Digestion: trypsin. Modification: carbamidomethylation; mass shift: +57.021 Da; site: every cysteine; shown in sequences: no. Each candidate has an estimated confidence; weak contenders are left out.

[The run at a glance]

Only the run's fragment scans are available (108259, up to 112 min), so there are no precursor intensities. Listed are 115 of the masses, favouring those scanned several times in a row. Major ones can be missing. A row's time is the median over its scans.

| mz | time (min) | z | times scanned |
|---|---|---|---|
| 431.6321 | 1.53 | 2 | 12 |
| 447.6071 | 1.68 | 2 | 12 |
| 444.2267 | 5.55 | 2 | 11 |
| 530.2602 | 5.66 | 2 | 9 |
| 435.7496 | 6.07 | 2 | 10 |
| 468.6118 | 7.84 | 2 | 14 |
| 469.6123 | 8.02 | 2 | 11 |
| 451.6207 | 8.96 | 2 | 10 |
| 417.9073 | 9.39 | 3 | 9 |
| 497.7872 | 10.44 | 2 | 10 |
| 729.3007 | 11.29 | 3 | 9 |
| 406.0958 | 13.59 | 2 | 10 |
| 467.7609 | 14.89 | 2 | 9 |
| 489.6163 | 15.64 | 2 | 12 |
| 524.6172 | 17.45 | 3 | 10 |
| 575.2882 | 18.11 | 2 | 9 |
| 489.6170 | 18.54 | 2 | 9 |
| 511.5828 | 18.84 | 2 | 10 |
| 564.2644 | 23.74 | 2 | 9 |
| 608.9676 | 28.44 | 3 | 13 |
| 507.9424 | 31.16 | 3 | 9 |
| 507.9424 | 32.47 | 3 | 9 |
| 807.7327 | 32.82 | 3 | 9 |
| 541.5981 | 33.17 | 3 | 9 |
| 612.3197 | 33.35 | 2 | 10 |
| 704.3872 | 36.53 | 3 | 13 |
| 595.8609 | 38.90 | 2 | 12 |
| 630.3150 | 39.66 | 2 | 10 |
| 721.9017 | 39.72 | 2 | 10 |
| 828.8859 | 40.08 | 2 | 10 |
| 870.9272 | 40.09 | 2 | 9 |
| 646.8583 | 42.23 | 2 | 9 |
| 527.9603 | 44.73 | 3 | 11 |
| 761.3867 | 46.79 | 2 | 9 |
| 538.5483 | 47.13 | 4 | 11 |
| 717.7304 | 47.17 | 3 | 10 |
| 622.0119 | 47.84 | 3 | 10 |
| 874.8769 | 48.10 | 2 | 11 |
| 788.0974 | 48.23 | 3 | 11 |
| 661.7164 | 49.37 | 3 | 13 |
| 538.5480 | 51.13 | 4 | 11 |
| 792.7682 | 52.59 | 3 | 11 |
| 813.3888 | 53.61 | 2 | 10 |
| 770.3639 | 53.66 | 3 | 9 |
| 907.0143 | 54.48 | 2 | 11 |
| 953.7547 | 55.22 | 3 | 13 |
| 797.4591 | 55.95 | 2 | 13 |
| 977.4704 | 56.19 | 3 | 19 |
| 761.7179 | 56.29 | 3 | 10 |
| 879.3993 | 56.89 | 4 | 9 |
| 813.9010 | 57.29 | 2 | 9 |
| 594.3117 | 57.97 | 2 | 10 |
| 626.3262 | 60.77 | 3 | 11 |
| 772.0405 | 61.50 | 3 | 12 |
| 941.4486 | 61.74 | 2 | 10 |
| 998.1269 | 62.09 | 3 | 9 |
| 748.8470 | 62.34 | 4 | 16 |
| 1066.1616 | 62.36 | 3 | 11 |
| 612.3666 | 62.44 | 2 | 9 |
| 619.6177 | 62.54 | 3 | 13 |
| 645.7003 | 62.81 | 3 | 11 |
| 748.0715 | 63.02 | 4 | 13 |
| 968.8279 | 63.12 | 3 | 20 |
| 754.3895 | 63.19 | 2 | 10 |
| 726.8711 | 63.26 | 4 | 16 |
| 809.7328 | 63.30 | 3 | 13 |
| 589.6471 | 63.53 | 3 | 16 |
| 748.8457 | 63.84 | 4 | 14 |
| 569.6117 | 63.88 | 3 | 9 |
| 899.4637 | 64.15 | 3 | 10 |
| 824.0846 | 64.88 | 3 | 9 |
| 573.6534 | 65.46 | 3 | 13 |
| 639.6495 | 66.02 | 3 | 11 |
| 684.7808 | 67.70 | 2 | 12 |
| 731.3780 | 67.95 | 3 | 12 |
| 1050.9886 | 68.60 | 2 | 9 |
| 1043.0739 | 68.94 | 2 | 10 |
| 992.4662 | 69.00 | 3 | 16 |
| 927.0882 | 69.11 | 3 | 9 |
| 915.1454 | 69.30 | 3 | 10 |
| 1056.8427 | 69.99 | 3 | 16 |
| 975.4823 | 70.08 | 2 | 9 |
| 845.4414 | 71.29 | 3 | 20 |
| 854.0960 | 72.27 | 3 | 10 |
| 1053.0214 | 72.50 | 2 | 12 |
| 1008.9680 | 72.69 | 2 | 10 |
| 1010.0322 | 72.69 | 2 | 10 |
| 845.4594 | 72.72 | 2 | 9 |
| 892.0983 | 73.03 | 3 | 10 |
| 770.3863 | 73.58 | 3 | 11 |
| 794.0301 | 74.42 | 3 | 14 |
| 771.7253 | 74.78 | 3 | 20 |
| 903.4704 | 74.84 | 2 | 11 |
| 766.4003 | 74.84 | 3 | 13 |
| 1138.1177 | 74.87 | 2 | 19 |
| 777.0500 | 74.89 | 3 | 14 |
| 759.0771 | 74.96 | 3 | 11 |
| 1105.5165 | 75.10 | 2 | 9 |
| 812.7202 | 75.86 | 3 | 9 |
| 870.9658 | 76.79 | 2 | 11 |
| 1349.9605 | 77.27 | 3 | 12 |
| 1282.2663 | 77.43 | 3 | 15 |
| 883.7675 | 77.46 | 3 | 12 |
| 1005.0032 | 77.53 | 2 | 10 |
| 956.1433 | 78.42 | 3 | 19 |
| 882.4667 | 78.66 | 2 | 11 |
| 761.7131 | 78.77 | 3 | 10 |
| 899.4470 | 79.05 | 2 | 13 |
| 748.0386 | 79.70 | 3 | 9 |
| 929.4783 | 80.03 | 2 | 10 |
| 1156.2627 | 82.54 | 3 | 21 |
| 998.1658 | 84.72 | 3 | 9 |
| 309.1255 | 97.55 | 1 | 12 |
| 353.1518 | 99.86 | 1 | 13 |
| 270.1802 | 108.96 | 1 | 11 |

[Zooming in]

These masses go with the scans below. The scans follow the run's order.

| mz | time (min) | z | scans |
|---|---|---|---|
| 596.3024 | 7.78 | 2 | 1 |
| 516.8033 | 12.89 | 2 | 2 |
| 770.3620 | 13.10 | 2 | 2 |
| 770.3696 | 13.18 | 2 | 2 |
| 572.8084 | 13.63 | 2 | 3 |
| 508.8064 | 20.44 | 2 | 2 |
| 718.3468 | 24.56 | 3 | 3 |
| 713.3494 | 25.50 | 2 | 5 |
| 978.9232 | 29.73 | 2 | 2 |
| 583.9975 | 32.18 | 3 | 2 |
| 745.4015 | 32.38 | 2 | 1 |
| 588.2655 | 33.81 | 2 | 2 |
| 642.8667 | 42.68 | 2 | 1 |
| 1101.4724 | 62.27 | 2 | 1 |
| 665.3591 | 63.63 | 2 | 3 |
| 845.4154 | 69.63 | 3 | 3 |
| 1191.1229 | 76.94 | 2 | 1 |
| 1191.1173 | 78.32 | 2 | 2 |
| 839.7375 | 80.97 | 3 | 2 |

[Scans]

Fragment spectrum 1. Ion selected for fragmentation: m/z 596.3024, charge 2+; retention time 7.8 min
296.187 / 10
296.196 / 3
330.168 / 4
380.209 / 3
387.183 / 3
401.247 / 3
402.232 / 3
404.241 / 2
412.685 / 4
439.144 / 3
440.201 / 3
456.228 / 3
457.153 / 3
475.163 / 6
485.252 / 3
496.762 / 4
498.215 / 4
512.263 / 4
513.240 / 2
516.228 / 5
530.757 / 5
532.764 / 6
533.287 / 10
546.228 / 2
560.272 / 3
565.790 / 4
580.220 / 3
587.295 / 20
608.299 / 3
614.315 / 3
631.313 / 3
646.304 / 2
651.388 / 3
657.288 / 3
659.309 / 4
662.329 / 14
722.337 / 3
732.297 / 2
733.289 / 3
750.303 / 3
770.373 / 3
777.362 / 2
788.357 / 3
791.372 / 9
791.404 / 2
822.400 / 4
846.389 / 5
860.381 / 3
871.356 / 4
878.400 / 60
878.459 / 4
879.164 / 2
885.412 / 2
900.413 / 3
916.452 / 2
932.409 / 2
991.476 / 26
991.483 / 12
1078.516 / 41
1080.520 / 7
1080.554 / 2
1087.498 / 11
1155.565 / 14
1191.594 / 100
Assignments: 533.287 y4 | 662.329 y5 | 791.372 y6 | 878.400 y7 | 991.483 y8 | 1078.516 y9 | 788.357 b7 | 916.452 b8 | 387.183 y6-H2O²⁺ | 530.757 y9-H2O²⁺ | 296.196 b3-H2O | 512.263 b5-H2O | 587.295 precursor-H2O²⁺ | 1191.594 precursor | 475.163 internal SEEE | 516.228 internal EEEK
Ranking:
1. LSLSEEEKEK - 0.99

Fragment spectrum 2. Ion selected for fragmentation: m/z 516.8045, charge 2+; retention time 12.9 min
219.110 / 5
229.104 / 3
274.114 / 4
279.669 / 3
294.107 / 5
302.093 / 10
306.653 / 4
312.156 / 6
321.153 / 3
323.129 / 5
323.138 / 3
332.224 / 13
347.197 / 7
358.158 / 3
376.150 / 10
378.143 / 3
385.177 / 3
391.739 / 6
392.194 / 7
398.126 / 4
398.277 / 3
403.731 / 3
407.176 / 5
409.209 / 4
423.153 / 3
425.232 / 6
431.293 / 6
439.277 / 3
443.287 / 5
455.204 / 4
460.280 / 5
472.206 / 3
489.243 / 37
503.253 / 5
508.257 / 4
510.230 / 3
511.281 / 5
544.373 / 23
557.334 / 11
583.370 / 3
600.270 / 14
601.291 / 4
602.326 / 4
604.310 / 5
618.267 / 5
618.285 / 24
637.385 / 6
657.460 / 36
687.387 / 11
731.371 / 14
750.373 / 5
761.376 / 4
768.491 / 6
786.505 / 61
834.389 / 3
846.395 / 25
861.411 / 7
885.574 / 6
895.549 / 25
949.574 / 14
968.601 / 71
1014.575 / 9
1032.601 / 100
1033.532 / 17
Assignments: 332.224 y3 | 431.293 y4 | 544.373 y5 | 657.460 y6 | 786.505 y7 | 885.574 y8 | 443.287 y8²⁺ | 376.150 b3 | 489.243 b4 | 602.326 b5 | 768.491 y7-H2O | 229.104 b2-H2O | 637.385 b6-CH4SO | 219.110 a2 | 1032.601 precursor
Ranking:
1. M[Oxidation]VELIVGKK - 0.99

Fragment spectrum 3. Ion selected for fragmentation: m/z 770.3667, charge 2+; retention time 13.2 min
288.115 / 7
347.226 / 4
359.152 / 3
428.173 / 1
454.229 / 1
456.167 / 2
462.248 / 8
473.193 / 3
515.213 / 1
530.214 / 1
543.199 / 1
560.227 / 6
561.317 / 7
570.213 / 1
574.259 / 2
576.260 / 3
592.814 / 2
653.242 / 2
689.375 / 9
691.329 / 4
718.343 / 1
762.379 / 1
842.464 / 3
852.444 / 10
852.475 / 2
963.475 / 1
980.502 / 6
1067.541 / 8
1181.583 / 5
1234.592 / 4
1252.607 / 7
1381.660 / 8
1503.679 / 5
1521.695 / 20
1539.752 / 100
Assignments: 347.226 y3 | 462.248 y4 | 561.317 y5 | 689.375 y6 | 852.444 y7 | 980.502 y8 | 1067.541 y9 | 1181.583 y10 | 1252.607 y11 | 1381.660 y12 | 691.329 y12²⁺ | 288.115 b3 | 359.152 b4 | 473.193 b5 | 560.227 b6 | 963.475 y8-NH3 | 1234.592 y11-H2O | 718.343 y13-NH3²⁺ | 456.167 b5-NH3 | 543.199 b6-NH3
Ranking:
1. SAEANSQYQVDTVK - 0.99

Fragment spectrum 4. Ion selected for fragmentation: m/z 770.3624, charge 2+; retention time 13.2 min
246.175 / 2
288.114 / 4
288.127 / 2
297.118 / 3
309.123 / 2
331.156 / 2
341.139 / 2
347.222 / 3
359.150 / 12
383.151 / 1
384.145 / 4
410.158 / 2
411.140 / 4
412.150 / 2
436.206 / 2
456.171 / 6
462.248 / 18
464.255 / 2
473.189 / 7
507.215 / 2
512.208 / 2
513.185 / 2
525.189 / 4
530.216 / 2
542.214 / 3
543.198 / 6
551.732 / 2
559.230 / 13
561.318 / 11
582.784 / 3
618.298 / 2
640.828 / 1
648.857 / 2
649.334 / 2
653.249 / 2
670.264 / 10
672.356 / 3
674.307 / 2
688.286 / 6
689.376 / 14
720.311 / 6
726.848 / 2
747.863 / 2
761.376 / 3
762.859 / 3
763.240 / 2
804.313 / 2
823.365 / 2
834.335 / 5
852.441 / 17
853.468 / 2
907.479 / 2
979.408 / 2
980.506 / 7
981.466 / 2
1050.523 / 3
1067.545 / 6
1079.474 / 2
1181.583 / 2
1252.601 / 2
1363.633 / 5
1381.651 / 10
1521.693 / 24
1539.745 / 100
Same precursor as scan 3 and at about the same time. Shared peaks include that scan's y5, y6, y7, y8, y9, y10, y11 and y12.
Assignments: 347.222 y3 | 462.248 y4 | 561.318 y5 | 689.376 y6 | 852.441 y7 | 980.506 y8 | 1067.545 y9 | 1181.583 y10 | 1252.601 y11 | 1381.651 y12 | 726.848 y13²⁺ | 288.114 b3 | 359.150 b4 | 473.189 b5 | 688.286 b7 | 979.408 b9 | 672.356 y6-NH3 | 1050.523 y9-NH3 | 582.784 y10-NH3²⁺ | 618.298 y11-NH3²⁺ | 1363.633 y12-H2O | 341.139 b4-H2O | 456.171 b5-NH3 | 542.214 b6-H2O | 543.198 b6-NH3 | 670.264 b7-H2O | 834.335 b8-NH3 | 761.376 precursor-H2O²⁺ | 507.215 internal SQYQ
Ranking:
1. SAEANSQYQVDTVK - 0.99

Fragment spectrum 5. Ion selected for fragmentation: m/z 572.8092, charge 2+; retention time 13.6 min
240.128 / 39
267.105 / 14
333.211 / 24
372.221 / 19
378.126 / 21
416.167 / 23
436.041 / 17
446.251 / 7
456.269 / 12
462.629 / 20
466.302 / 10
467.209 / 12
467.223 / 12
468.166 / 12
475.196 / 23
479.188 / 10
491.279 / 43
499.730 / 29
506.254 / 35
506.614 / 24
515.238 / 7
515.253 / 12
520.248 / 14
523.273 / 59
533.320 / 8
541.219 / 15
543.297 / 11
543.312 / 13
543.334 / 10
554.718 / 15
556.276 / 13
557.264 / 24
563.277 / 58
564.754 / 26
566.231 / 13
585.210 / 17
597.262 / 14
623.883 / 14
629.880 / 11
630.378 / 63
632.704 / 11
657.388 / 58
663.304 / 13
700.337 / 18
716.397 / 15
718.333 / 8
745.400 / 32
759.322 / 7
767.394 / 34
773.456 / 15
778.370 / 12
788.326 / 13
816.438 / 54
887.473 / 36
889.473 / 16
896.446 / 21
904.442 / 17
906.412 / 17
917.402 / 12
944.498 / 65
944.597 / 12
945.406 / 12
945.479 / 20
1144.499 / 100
Assignments: 333.211 y3 | 533.320 y5 | 630.378 y6 | 745.400 y7 | 816.438 y8 | 887.473 y9 | 944.498 y10 | 523.273 y11²⁺ | 515.238 b6 | 240.128 b3-H2O
Ranking:
1. VTGAADPTVSVK - 0.99

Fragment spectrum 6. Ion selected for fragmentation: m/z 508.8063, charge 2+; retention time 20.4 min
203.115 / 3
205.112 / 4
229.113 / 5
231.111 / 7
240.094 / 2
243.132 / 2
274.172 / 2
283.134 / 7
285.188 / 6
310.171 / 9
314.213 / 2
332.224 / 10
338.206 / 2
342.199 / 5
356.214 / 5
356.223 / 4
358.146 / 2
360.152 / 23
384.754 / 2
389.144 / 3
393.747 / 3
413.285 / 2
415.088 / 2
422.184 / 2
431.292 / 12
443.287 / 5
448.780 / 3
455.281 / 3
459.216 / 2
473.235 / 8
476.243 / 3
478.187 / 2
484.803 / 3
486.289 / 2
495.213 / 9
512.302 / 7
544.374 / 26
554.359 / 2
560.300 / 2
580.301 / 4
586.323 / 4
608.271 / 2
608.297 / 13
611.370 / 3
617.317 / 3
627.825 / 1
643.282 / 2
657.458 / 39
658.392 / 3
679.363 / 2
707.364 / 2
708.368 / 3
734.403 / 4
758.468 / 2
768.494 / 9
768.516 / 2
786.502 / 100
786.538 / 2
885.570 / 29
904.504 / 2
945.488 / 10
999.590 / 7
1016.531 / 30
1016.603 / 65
Compared with scan 2, this peptide measures about 16.00 Da lighter. Recurring here: that scan's y3, y4, y5, y6, y7, y8 and y8²⁺. Moved by the same mass: scan 2's b3 to 360.152, b4 to 473.235, b5 to 586.323.
Assignments: 332.224 y3 | 431.292 y4 | 544.374 y5 | 657.458 y6 | 786.502 y7 | 393.747 y7²⁺ | 885.570 y8 | 443.287 y8²⁺ | 231.111 b2 | 360.152 b3 | 473.235 b4 | 586.323 b5 | 314.213 y3-H2O | 413.285 y4-H2O | 768.494 y7-H2O | 384.754 y7-H2O²⁺ | 203.115 a2 | 1016.603 precursor | 243.132 internal EL | 285.188 internal VGK | 342.199 internal VEL | 356.214 internal ELI | 455.281 internal VELI
Ranking:
1. MVELIVGKK - 0.99

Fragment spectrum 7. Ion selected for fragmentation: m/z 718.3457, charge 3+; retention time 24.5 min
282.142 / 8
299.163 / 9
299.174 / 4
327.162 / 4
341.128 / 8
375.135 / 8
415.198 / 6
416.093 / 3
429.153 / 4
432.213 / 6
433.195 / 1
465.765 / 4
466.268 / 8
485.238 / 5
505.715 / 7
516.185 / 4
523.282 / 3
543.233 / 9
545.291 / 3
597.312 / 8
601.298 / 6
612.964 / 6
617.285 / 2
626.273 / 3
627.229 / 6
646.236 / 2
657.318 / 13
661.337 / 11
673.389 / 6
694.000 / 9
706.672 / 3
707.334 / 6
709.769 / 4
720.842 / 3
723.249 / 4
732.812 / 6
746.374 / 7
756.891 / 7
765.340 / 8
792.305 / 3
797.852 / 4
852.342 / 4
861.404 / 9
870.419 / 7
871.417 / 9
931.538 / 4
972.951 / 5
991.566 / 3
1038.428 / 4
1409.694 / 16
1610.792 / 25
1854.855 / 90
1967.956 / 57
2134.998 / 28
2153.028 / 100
Assignments: 432.213 y3 | 545.291 y4 | 673.389 y5 | 465.765 y7²⁺ | 523.282 y8²⁺ | 661.337 y10²⁺ | 1610.792 y13 | 870.419 y14²⁺ | 1854.855 y15 | 1967.956 y16 | 299.174 b3 | 543.233 b5 | 861.404 b15²⁺ | 415.198 y3-NH3 | 746.374 y12-H2O²⁺ | 282.142 b3-NH3 | 626.273 b6-H2O | 2153.028 precursor
Ranking:
1. GQIDETTSEFDKEKLQER - 0.99

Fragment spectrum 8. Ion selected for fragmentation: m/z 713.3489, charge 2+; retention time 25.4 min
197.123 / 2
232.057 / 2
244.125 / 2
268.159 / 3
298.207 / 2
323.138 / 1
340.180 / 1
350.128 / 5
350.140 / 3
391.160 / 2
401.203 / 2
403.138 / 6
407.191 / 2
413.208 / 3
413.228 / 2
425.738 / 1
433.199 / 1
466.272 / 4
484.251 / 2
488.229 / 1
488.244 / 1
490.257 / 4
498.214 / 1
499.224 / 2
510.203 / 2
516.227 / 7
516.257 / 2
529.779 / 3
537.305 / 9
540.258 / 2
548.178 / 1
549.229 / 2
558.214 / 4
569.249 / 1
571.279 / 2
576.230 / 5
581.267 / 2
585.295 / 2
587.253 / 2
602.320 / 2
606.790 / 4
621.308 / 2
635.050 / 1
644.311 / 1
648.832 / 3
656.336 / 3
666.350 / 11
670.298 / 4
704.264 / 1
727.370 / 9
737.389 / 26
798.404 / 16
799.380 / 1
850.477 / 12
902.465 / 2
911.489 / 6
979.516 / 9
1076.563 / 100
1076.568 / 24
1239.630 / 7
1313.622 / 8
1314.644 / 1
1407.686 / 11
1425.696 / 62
Assignments: no ion series assigned
Ranking: not identified

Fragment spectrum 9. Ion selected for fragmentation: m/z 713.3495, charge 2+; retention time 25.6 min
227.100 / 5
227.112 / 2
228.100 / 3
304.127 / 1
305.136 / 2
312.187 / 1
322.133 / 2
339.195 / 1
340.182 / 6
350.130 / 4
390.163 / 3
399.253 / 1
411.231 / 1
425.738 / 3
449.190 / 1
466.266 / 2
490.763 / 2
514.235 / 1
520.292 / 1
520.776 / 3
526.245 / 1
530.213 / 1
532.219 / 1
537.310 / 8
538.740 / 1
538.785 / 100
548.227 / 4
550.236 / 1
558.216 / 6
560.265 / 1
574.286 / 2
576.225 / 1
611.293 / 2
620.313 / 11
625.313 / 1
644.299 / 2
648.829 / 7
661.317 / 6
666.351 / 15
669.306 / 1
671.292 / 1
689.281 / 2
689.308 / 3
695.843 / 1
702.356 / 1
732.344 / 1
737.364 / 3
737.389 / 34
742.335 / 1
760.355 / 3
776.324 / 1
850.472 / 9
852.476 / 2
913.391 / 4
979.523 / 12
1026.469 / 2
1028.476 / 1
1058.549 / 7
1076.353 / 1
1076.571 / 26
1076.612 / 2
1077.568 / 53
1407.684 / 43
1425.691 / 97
Assignments: no ion series assigned
Ranking: unidentified

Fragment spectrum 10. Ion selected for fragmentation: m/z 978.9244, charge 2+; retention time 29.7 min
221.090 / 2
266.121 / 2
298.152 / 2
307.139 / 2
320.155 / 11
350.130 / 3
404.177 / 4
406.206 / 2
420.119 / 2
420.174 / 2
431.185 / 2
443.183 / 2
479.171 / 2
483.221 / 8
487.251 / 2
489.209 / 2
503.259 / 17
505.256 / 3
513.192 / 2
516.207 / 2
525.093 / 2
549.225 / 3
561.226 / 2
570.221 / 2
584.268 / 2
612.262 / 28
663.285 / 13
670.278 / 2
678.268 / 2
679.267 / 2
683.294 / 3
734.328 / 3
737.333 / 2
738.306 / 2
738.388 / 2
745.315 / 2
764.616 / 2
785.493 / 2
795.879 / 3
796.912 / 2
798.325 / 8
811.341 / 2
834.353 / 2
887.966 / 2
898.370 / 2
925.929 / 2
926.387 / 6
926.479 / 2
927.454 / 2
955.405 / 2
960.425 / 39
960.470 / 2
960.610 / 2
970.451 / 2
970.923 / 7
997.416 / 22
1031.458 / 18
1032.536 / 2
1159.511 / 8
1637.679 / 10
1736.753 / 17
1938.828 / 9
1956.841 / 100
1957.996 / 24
Assignments: 307.139 y2 | 406.206 y3 | 503.259 y4 | 663.285 y5 | 734.328 y6 | 960.425 y8 | 1031.458 y9 | 1159.511 y10 | 1637.679 y14 | 1736.753 y15 | 221.090 b2 | 320.155 b3 | 483.221 b4 | 612.262 b5 | 798.325 b7 | 926.387 b8 | 997.416 b9 | 584.268 a5 | 1956.841 precursor | 350.130 internal YEG | 479.171 internal YEGE
Ranking:
1. GYVYEGEQAPEACPVCK - 0.99

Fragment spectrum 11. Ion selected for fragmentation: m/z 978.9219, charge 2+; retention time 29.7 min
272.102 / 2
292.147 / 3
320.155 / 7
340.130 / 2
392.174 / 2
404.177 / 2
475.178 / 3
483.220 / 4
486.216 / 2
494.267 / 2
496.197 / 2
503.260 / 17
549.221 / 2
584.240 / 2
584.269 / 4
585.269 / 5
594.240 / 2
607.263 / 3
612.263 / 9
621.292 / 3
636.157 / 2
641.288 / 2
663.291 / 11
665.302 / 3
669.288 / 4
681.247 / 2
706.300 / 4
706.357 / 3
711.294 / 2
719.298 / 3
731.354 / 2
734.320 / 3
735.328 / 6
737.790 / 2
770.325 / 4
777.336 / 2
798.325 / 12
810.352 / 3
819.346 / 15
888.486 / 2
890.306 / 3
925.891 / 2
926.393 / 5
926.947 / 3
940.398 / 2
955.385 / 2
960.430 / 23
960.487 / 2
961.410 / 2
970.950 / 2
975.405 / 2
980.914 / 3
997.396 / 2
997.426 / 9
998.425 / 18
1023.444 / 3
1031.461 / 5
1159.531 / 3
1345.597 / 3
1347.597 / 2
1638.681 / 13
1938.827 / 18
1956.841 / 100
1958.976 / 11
The same precursor as scan 10 and at about the same time. Recurring here: scan 10's b8, b9, y4, y5, y6, y8, y9 and y10.
Assignments: 503.260 y4 | 663.291 y5 | 734.320 y6 | 960.430 y8 | 1031.461 y9 | 1159.531 y10 | 1345.597 y12 | 819.346 y14²⁺ | 320.155 b3 | 483.220 b4 | 612.263 b5 | 669.288 b6 | 798.325 b7 | 926.393 b8 | 997.426 b9 | 810.352 y14-H2O²⁺ | 584.269 a5 | 641.288 a6 | 1956.841 precursor
Ranking:
1. GYVYEGEQAPEACPVCK - 0.99

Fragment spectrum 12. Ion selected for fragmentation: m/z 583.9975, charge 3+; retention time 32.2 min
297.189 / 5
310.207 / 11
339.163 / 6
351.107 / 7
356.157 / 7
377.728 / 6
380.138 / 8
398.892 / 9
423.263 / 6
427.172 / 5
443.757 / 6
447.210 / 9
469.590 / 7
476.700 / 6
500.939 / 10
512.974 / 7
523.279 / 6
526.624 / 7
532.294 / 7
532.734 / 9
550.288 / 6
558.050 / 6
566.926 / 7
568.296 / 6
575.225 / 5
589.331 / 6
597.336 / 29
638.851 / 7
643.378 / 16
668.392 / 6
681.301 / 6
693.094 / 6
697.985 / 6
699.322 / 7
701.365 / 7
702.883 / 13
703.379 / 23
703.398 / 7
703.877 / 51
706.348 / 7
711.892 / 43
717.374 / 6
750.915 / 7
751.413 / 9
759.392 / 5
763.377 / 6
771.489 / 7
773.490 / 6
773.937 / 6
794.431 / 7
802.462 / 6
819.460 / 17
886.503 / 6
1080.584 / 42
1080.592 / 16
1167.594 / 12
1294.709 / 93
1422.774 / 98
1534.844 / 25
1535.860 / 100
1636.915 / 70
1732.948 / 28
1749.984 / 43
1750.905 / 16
Assignments: 643.378 y5 | 771.489 y6 | 886.503 y7 | 443.757 y7²⁺ | 1080.592 y9 | 597.336 y10²⁺ | 1294.709 y11 | 1422.774 y12 | 711.892 y12²⁺ | 1535.860 y13 | 1636.915 y14 | 377.728 y6-NH3²⁺ | 532.294 y9-NH3²⁺ | 638.851 y11-H2O²⁺ | 702.883 y12-H2O²⁺ | 703.379 y12-NH3²⁺ | 310.207 b3-H2O | 1749.984 precursor
Ranking:
1. LTIQTIGHDKINQLR - 0.99

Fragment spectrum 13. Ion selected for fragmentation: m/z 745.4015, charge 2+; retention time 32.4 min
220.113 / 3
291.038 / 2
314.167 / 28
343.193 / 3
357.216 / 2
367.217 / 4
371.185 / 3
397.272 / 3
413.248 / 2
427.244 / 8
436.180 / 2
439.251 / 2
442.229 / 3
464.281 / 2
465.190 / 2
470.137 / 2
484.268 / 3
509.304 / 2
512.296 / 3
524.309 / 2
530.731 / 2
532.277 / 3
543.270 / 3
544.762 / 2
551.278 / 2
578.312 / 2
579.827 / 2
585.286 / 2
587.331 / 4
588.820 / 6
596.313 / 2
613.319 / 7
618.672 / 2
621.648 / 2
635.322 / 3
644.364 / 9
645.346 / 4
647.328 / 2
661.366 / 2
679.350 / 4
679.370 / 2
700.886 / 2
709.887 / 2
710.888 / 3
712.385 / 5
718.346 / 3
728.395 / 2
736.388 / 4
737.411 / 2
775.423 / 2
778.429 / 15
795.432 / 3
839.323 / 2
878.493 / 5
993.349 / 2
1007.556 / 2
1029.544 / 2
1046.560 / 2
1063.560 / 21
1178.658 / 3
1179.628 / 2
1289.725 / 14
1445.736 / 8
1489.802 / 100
Assignments: 578.312 y5 | 679.370 y6 | 778.429 y7 | 439.251 y8²⁺ | 1063.560 y10 | 532.277 y10²⁺ | 588.820 y11²⁺ | 1289.725 y12 | 709.887 y13²⁺ | 314.167 b3 | 484.268 b5 | 613.319 b6 | 712.385 b7 | 579.827 y11-H2O²⁺ | 700.886 y13-H2O²⁺ | 1489.802 precursor
Ranking:
1. AELLGEVVTDSTKK - 0.99

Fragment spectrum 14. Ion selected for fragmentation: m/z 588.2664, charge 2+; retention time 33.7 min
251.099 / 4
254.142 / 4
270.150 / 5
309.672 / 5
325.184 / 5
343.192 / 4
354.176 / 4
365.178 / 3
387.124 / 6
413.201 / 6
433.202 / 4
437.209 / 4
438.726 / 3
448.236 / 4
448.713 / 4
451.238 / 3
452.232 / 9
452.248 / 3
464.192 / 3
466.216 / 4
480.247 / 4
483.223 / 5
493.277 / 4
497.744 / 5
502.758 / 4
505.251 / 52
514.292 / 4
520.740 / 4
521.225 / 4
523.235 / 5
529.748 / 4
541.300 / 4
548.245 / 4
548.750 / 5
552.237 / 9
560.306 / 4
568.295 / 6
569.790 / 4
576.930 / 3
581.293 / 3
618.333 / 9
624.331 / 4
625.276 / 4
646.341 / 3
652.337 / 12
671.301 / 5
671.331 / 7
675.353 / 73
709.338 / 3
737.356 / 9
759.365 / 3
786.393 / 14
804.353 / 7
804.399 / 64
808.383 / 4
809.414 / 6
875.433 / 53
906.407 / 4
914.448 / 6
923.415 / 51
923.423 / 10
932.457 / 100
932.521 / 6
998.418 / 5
Assignments: 804.353 y7 | 737.356 b7 | 808.383 b8 | 923.423 b9 | 354.176 b4-H2O | 906.407 b9-NH3
Ranking:
1. GSNLHDLADYA - 0.55

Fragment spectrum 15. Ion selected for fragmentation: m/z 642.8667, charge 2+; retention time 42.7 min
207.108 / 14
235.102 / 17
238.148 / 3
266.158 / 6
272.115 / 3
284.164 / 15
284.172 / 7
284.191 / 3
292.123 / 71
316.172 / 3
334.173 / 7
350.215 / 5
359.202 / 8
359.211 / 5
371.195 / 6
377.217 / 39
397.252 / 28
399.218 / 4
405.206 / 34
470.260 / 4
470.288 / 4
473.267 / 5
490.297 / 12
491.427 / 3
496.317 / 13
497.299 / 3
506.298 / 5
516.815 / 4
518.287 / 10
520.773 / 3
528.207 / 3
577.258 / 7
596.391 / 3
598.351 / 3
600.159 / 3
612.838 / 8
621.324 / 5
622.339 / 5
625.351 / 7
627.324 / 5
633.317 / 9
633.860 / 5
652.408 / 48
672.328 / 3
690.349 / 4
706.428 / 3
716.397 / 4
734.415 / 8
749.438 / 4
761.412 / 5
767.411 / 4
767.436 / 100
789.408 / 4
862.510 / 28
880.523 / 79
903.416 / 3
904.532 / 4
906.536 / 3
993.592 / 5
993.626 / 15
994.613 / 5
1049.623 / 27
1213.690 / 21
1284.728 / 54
Assignments: 284.172 y2 | 397.252 y3 | 496.317 y4 | 652.408 y6 | 767.436 y7 | 880.523 y8 | 993.592 y9 | 497.299 y9²⁺ | 1213.690 y11 | 235.102 b2 | 292.123 b3 | 405.206 b4 | 518.287 b5 | 633.317 b6 | 690.349 b7 | 789.408 b8 | 266.158 y2-H2O | 749.438 y7-H2O | 862.510 y8-H2O | 516.815 y10-H2O²⁺ | 598.351 y11-H2O²⁺ | 672.328 b7-H2O | 207.108 a2 | 377.217 a4 | 490.297 a5 | 761.412 a8 | 633.860 precursor-H2O²⁺ | 334.173 internal YGL | 350.215 internal VIH | 399.218 internal GLID
Ranking:
1. AYGLIDGVVIHK - 0.99

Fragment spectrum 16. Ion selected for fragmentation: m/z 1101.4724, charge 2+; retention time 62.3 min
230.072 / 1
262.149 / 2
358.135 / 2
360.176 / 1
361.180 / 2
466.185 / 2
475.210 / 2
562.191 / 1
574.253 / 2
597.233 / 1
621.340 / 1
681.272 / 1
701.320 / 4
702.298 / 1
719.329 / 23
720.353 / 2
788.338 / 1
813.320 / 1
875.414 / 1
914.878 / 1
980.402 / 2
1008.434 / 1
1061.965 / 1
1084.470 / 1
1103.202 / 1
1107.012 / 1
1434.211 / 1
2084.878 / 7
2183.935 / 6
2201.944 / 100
Assignments: 475.210 y5 | 719.329 y7 | 875.414 y9 | 466.185 b4 | 597.233 b5 | 2084.878 b19 | 701.320 y7-H2O | 702.298 y7-NH3
Ranking:
1. QSYSMVDDTHYGVPFDNGAV - 0.90

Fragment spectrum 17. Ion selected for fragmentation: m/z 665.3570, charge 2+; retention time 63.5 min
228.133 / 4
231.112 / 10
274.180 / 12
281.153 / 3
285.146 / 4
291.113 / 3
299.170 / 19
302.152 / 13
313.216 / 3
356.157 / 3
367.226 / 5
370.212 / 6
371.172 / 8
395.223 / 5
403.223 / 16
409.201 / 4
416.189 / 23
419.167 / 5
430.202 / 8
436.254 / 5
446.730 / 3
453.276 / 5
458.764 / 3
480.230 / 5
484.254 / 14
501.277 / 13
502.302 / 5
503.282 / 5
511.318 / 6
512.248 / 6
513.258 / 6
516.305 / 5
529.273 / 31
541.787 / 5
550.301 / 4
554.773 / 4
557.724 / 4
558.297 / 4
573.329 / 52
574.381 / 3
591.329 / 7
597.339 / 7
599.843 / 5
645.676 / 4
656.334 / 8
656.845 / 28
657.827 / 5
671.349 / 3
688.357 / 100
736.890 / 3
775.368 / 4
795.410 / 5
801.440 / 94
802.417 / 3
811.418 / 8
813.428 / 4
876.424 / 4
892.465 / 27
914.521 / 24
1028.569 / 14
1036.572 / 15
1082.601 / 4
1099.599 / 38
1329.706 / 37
Assignments: 274.180 y2 | 403.223 y3 | 516.305 y4 | 573.329 y5 | 688.357 y6 | 801.440 y7 | 914.521 y8 | 1028.569 y9 | 1099.599 y10 | 550.301 y10²⁺ | 599.843 y11²⁺ | 231.112 b2 | 302.152 b3 | 416.189 b4 | 529.273 b5 | 1082.601 y10-NH3 | 541.787 y10-NH3²⁺ | 591.329 y11-NH3²⁺ | 512.248 b5-NH3 | 501.277 a5 | 656.845 precursor-NH3²⁺ | 1329.706 precursor | 228.133 internal NL | 299.170 internal ANL
Ranking:
1. MVANLLDGIEVR - 0.99

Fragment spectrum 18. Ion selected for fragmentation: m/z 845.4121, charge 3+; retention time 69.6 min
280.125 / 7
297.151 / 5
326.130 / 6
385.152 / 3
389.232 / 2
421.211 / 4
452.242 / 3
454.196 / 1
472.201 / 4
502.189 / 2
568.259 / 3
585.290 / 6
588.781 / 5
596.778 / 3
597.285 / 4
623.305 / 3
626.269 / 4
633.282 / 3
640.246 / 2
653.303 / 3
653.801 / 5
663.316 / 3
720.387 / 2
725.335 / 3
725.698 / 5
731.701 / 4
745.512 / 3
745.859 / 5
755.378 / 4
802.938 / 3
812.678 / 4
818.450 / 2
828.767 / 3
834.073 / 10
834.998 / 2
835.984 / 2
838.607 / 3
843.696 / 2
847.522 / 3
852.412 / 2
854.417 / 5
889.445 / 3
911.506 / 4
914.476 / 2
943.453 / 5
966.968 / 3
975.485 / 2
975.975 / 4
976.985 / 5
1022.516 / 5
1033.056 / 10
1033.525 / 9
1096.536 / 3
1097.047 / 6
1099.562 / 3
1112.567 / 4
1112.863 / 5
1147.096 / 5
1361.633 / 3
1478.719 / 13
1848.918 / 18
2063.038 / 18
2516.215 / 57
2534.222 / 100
Assignments: 1099.562 y9 | 1478.719 y12 | 889.445 y15²⁺ | 1848.918 y16 | 975.485 y17²⁺ | 2063.038 y18 | 1096.536 y19²⁺ | 472.201 b4 | 585.290 b5 | 943.453 b9 | 597.285 b11²⁺ | 421.211 y3-H2O | 966.968 y17-NH3²⁺ | 326.130 b3-NH3 | 454.196 b4-H2O | 568.259 b5-NH3 | 588.781 b11-NH3²⁺ | 653.303 b12-NH3²⁺ | 653.801 b12-NH3²⁺+i | 1097.047 y19²⁺+i
Ranking:
1. QDVELTAADLHELADQFKAEYK - 0.90

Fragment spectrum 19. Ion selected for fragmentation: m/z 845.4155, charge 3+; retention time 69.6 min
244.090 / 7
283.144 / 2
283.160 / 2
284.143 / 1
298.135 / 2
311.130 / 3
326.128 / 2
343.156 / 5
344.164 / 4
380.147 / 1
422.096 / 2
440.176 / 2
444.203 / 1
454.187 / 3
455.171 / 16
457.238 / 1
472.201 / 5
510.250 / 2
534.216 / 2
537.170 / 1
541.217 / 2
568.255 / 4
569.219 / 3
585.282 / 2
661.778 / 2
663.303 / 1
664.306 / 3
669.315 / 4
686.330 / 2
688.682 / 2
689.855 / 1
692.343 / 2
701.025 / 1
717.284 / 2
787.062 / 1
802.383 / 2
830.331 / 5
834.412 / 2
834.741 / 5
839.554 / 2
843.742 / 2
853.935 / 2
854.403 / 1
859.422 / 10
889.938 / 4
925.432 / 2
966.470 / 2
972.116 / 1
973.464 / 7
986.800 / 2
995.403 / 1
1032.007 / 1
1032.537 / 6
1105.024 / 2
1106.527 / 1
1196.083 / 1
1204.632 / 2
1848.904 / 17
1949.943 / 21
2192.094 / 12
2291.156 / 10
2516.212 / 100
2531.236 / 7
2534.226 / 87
The same precursor as scan 18 and at about the same time. Recurring here: that scan's b4, b5 and y16.
Assignments: 510.250 y4 | 457.238 y7²⁺ | 853.935 y14²⁺ | 1848.904 y16 | 1949.943 y17 | 1032.007 y18²⁺ | 2192.094 y19 | 2291.156 y20 | 244.090 b2 | 343.156 b3 | 472.201 b4 | 585.282 b5 | 686.330 b6 | 966.470 y17-H2O²⁺ | 326.128 b3-NH3 | 454.187 b4-H2O | 455.171 b4-NH3 | 568.255 b5-NH3 | 669.315 b6-NH3 | 925.432 b9-H2O | 802.383 b15-H2O²⁺ | 444.203 a4 | 2534.226 precursor
Ranking:
1. QDVELTAADLHELADQFKAEYK - 0.90

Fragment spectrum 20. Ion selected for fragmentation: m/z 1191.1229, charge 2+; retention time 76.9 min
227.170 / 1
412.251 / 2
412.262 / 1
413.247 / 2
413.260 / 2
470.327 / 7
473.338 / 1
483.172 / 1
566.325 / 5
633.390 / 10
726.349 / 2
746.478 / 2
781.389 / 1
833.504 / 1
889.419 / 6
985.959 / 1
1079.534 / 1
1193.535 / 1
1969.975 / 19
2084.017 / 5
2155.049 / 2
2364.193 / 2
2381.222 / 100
Assignments: 470.327 y4 | 633.390 y5 | 746.478 y6 | 833.504 y7 | 1969.975 y17 | 2084.017 y18 | 2155.049 y19 | 227.170 b2 | 412.251 b4 | 566.325 b6 | 726.349 b7 | 889.419 b8
Ranking:
1. LIANPGCYPTCSTLSIYPLIK - 0.65
2. LIANPGCYPTCSTLSIYPLLK - 0.25

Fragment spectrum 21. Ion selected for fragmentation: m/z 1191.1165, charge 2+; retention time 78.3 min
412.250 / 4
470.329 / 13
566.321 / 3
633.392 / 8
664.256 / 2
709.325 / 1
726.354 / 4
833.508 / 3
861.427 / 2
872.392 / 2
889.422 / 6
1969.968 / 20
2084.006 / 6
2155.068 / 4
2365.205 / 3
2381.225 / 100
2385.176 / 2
Assignments: 470.329 y4 | 633.392 y5 | 833.508 y7 | 1969.968 y17 | 2084.006 y18 | 2155.068 y19 | 412.250 b4 | 566.321 b6 | 726.354 b7 | 889.422 b8 | 709.325 b7-NH3 | 872.392 b8-NH3 | 861.427 a8
Ranking:
1. LIANPGCYPTCSTLSIYPLIK - 0.65
2. LIANPGCYPTCSTLSIYPLLK - 0.25

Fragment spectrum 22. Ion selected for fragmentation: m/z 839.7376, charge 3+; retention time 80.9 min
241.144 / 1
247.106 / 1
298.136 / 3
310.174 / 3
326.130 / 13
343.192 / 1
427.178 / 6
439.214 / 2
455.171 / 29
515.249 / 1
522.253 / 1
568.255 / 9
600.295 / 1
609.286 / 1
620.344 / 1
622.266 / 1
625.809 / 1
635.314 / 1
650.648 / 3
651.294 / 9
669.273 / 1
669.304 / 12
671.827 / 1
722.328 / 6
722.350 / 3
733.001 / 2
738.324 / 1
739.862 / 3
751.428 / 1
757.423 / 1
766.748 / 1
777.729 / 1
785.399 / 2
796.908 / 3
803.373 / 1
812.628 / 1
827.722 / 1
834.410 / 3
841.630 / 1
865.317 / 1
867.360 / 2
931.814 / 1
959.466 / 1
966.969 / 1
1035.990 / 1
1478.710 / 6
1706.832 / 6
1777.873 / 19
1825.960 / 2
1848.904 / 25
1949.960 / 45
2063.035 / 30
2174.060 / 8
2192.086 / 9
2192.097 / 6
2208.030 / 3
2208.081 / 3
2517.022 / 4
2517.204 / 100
Relative to scan 18, the neutral mass is about 17.02 Da lighter. The peaks in common include scan 18's y12, y16 and y18. Moved by the same mass: that scan's b4 to 455.171, b5 to 568.255.
Assignments: 310.174 y2 | 439.214 y3 | 785.399 y6 | 1478.710 y12 | 739.862 y12²⁺ | 1706.832 y14 | 1777.873 y15 | 1848.904 y16 | 1949.960 y17 | 2063.035 y18 | 2192.086 y19 | 326.130 b3 | 455.171 b4 | 568.255 b5 | 669.304 b6 | 2208.030 b20 | 620.344 y5-H2O | 966.969 y17-NH3²⁺ | 2174.060 y19-H2O | 651.294 b6-H2O | 722.328 b7-H2O | 298.136 a3 | 427.178 a4 | 2517.204 precursor
Ranking:
1. [Gln->pyro-Glu]-QDVELTAADLHELADQFKAEYK - 0.90

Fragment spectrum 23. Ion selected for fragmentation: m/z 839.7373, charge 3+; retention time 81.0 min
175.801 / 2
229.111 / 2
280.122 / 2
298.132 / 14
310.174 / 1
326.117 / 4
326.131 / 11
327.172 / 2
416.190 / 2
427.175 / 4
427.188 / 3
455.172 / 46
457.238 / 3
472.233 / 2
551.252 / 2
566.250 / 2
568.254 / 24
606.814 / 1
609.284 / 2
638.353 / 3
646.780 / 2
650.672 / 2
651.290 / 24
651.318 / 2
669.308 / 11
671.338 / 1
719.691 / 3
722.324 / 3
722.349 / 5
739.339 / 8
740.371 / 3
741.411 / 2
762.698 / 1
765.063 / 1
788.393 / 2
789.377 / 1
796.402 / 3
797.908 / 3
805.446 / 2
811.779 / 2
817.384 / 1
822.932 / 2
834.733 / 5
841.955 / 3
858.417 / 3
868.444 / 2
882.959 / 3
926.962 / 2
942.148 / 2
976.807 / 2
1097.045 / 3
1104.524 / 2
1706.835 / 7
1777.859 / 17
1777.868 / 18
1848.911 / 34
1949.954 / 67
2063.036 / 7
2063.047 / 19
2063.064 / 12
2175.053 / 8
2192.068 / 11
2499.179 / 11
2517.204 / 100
The same precursor as scan 22 and at about the same time. Shared peaks include scan 22's b6, y2, y14, y15, y16, y17, y18 and y19.
Assignments: 310.174 y2 | 638.353 y5 | 457.238 y7²⁺ | 606.814 y10²⁺ | 671.338 y11²⁺ | 796.402 y13²⁺ | 1706.835 y14 | 1777.868 y15 | 1848.911 y16 | 1949.954 y17 | 2063.047 y18 | 2192.068 y19 | 326.131 b3 | 455.172 b4 | 568.254 b5 | 669.308 b6 | 1104.524 b20²⁺ | 2175.053 y19-NH3 | 651.290 b6-H2O | 722.324 b7-H2O | 2517.204 precursor
Ranking:
1. [Gln->pyro-Glu]-QDVELTAADLHELADQFKAEYK - 0.99

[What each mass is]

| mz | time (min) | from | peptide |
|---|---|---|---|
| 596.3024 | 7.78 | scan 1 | LSLSEEEKEK |
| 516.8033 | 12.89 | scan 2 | M[Oxidation]VELIVGKK |
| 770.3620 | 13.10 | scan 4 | SAEANSQYQVDTVK |
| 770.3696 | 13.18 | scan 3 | SAEANSQYQVDTVK |
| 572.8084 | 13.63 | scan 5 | VTGAADPTVSVK |
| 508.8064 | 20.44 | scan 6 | MVELIVGKK |
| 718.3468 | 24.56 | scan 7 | GQIDETTSEFDKEKLQER |
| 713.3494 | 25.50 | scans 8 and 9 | not assigned |
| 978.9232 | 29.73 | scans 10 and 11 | GYVYEGEQAPEACPVCK |
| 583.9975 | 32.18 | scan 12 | LTIQTIGHDKINQLR |
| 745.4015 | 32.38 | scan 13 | AELLGEVVTDSTKK |
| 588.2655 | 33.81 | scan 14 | GSNLHDLADYA (uncertain) |
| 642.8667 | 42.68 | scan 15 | AYGLIDGVVIHK |
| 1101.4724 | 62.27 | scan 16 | QSYSMVDDTHYGVPFDNGAV |
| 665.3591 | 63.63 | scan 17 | MVANLLDGIEVR |
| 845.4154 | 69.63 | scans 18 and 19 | QDVELTAADLHELADQFKAEYK |
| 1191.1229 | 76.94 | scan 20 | LIANPGCYPTCSTLSIYPLIK (I or L uncertain) |
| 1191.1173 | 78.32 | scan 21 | LIANPGCYPTCSTLSIYPLIK (I or L uncertain) |
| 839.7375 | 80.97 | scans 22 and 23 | [Gln->pyro-Glu]-QDVELTAADLHELADQFKAEYK |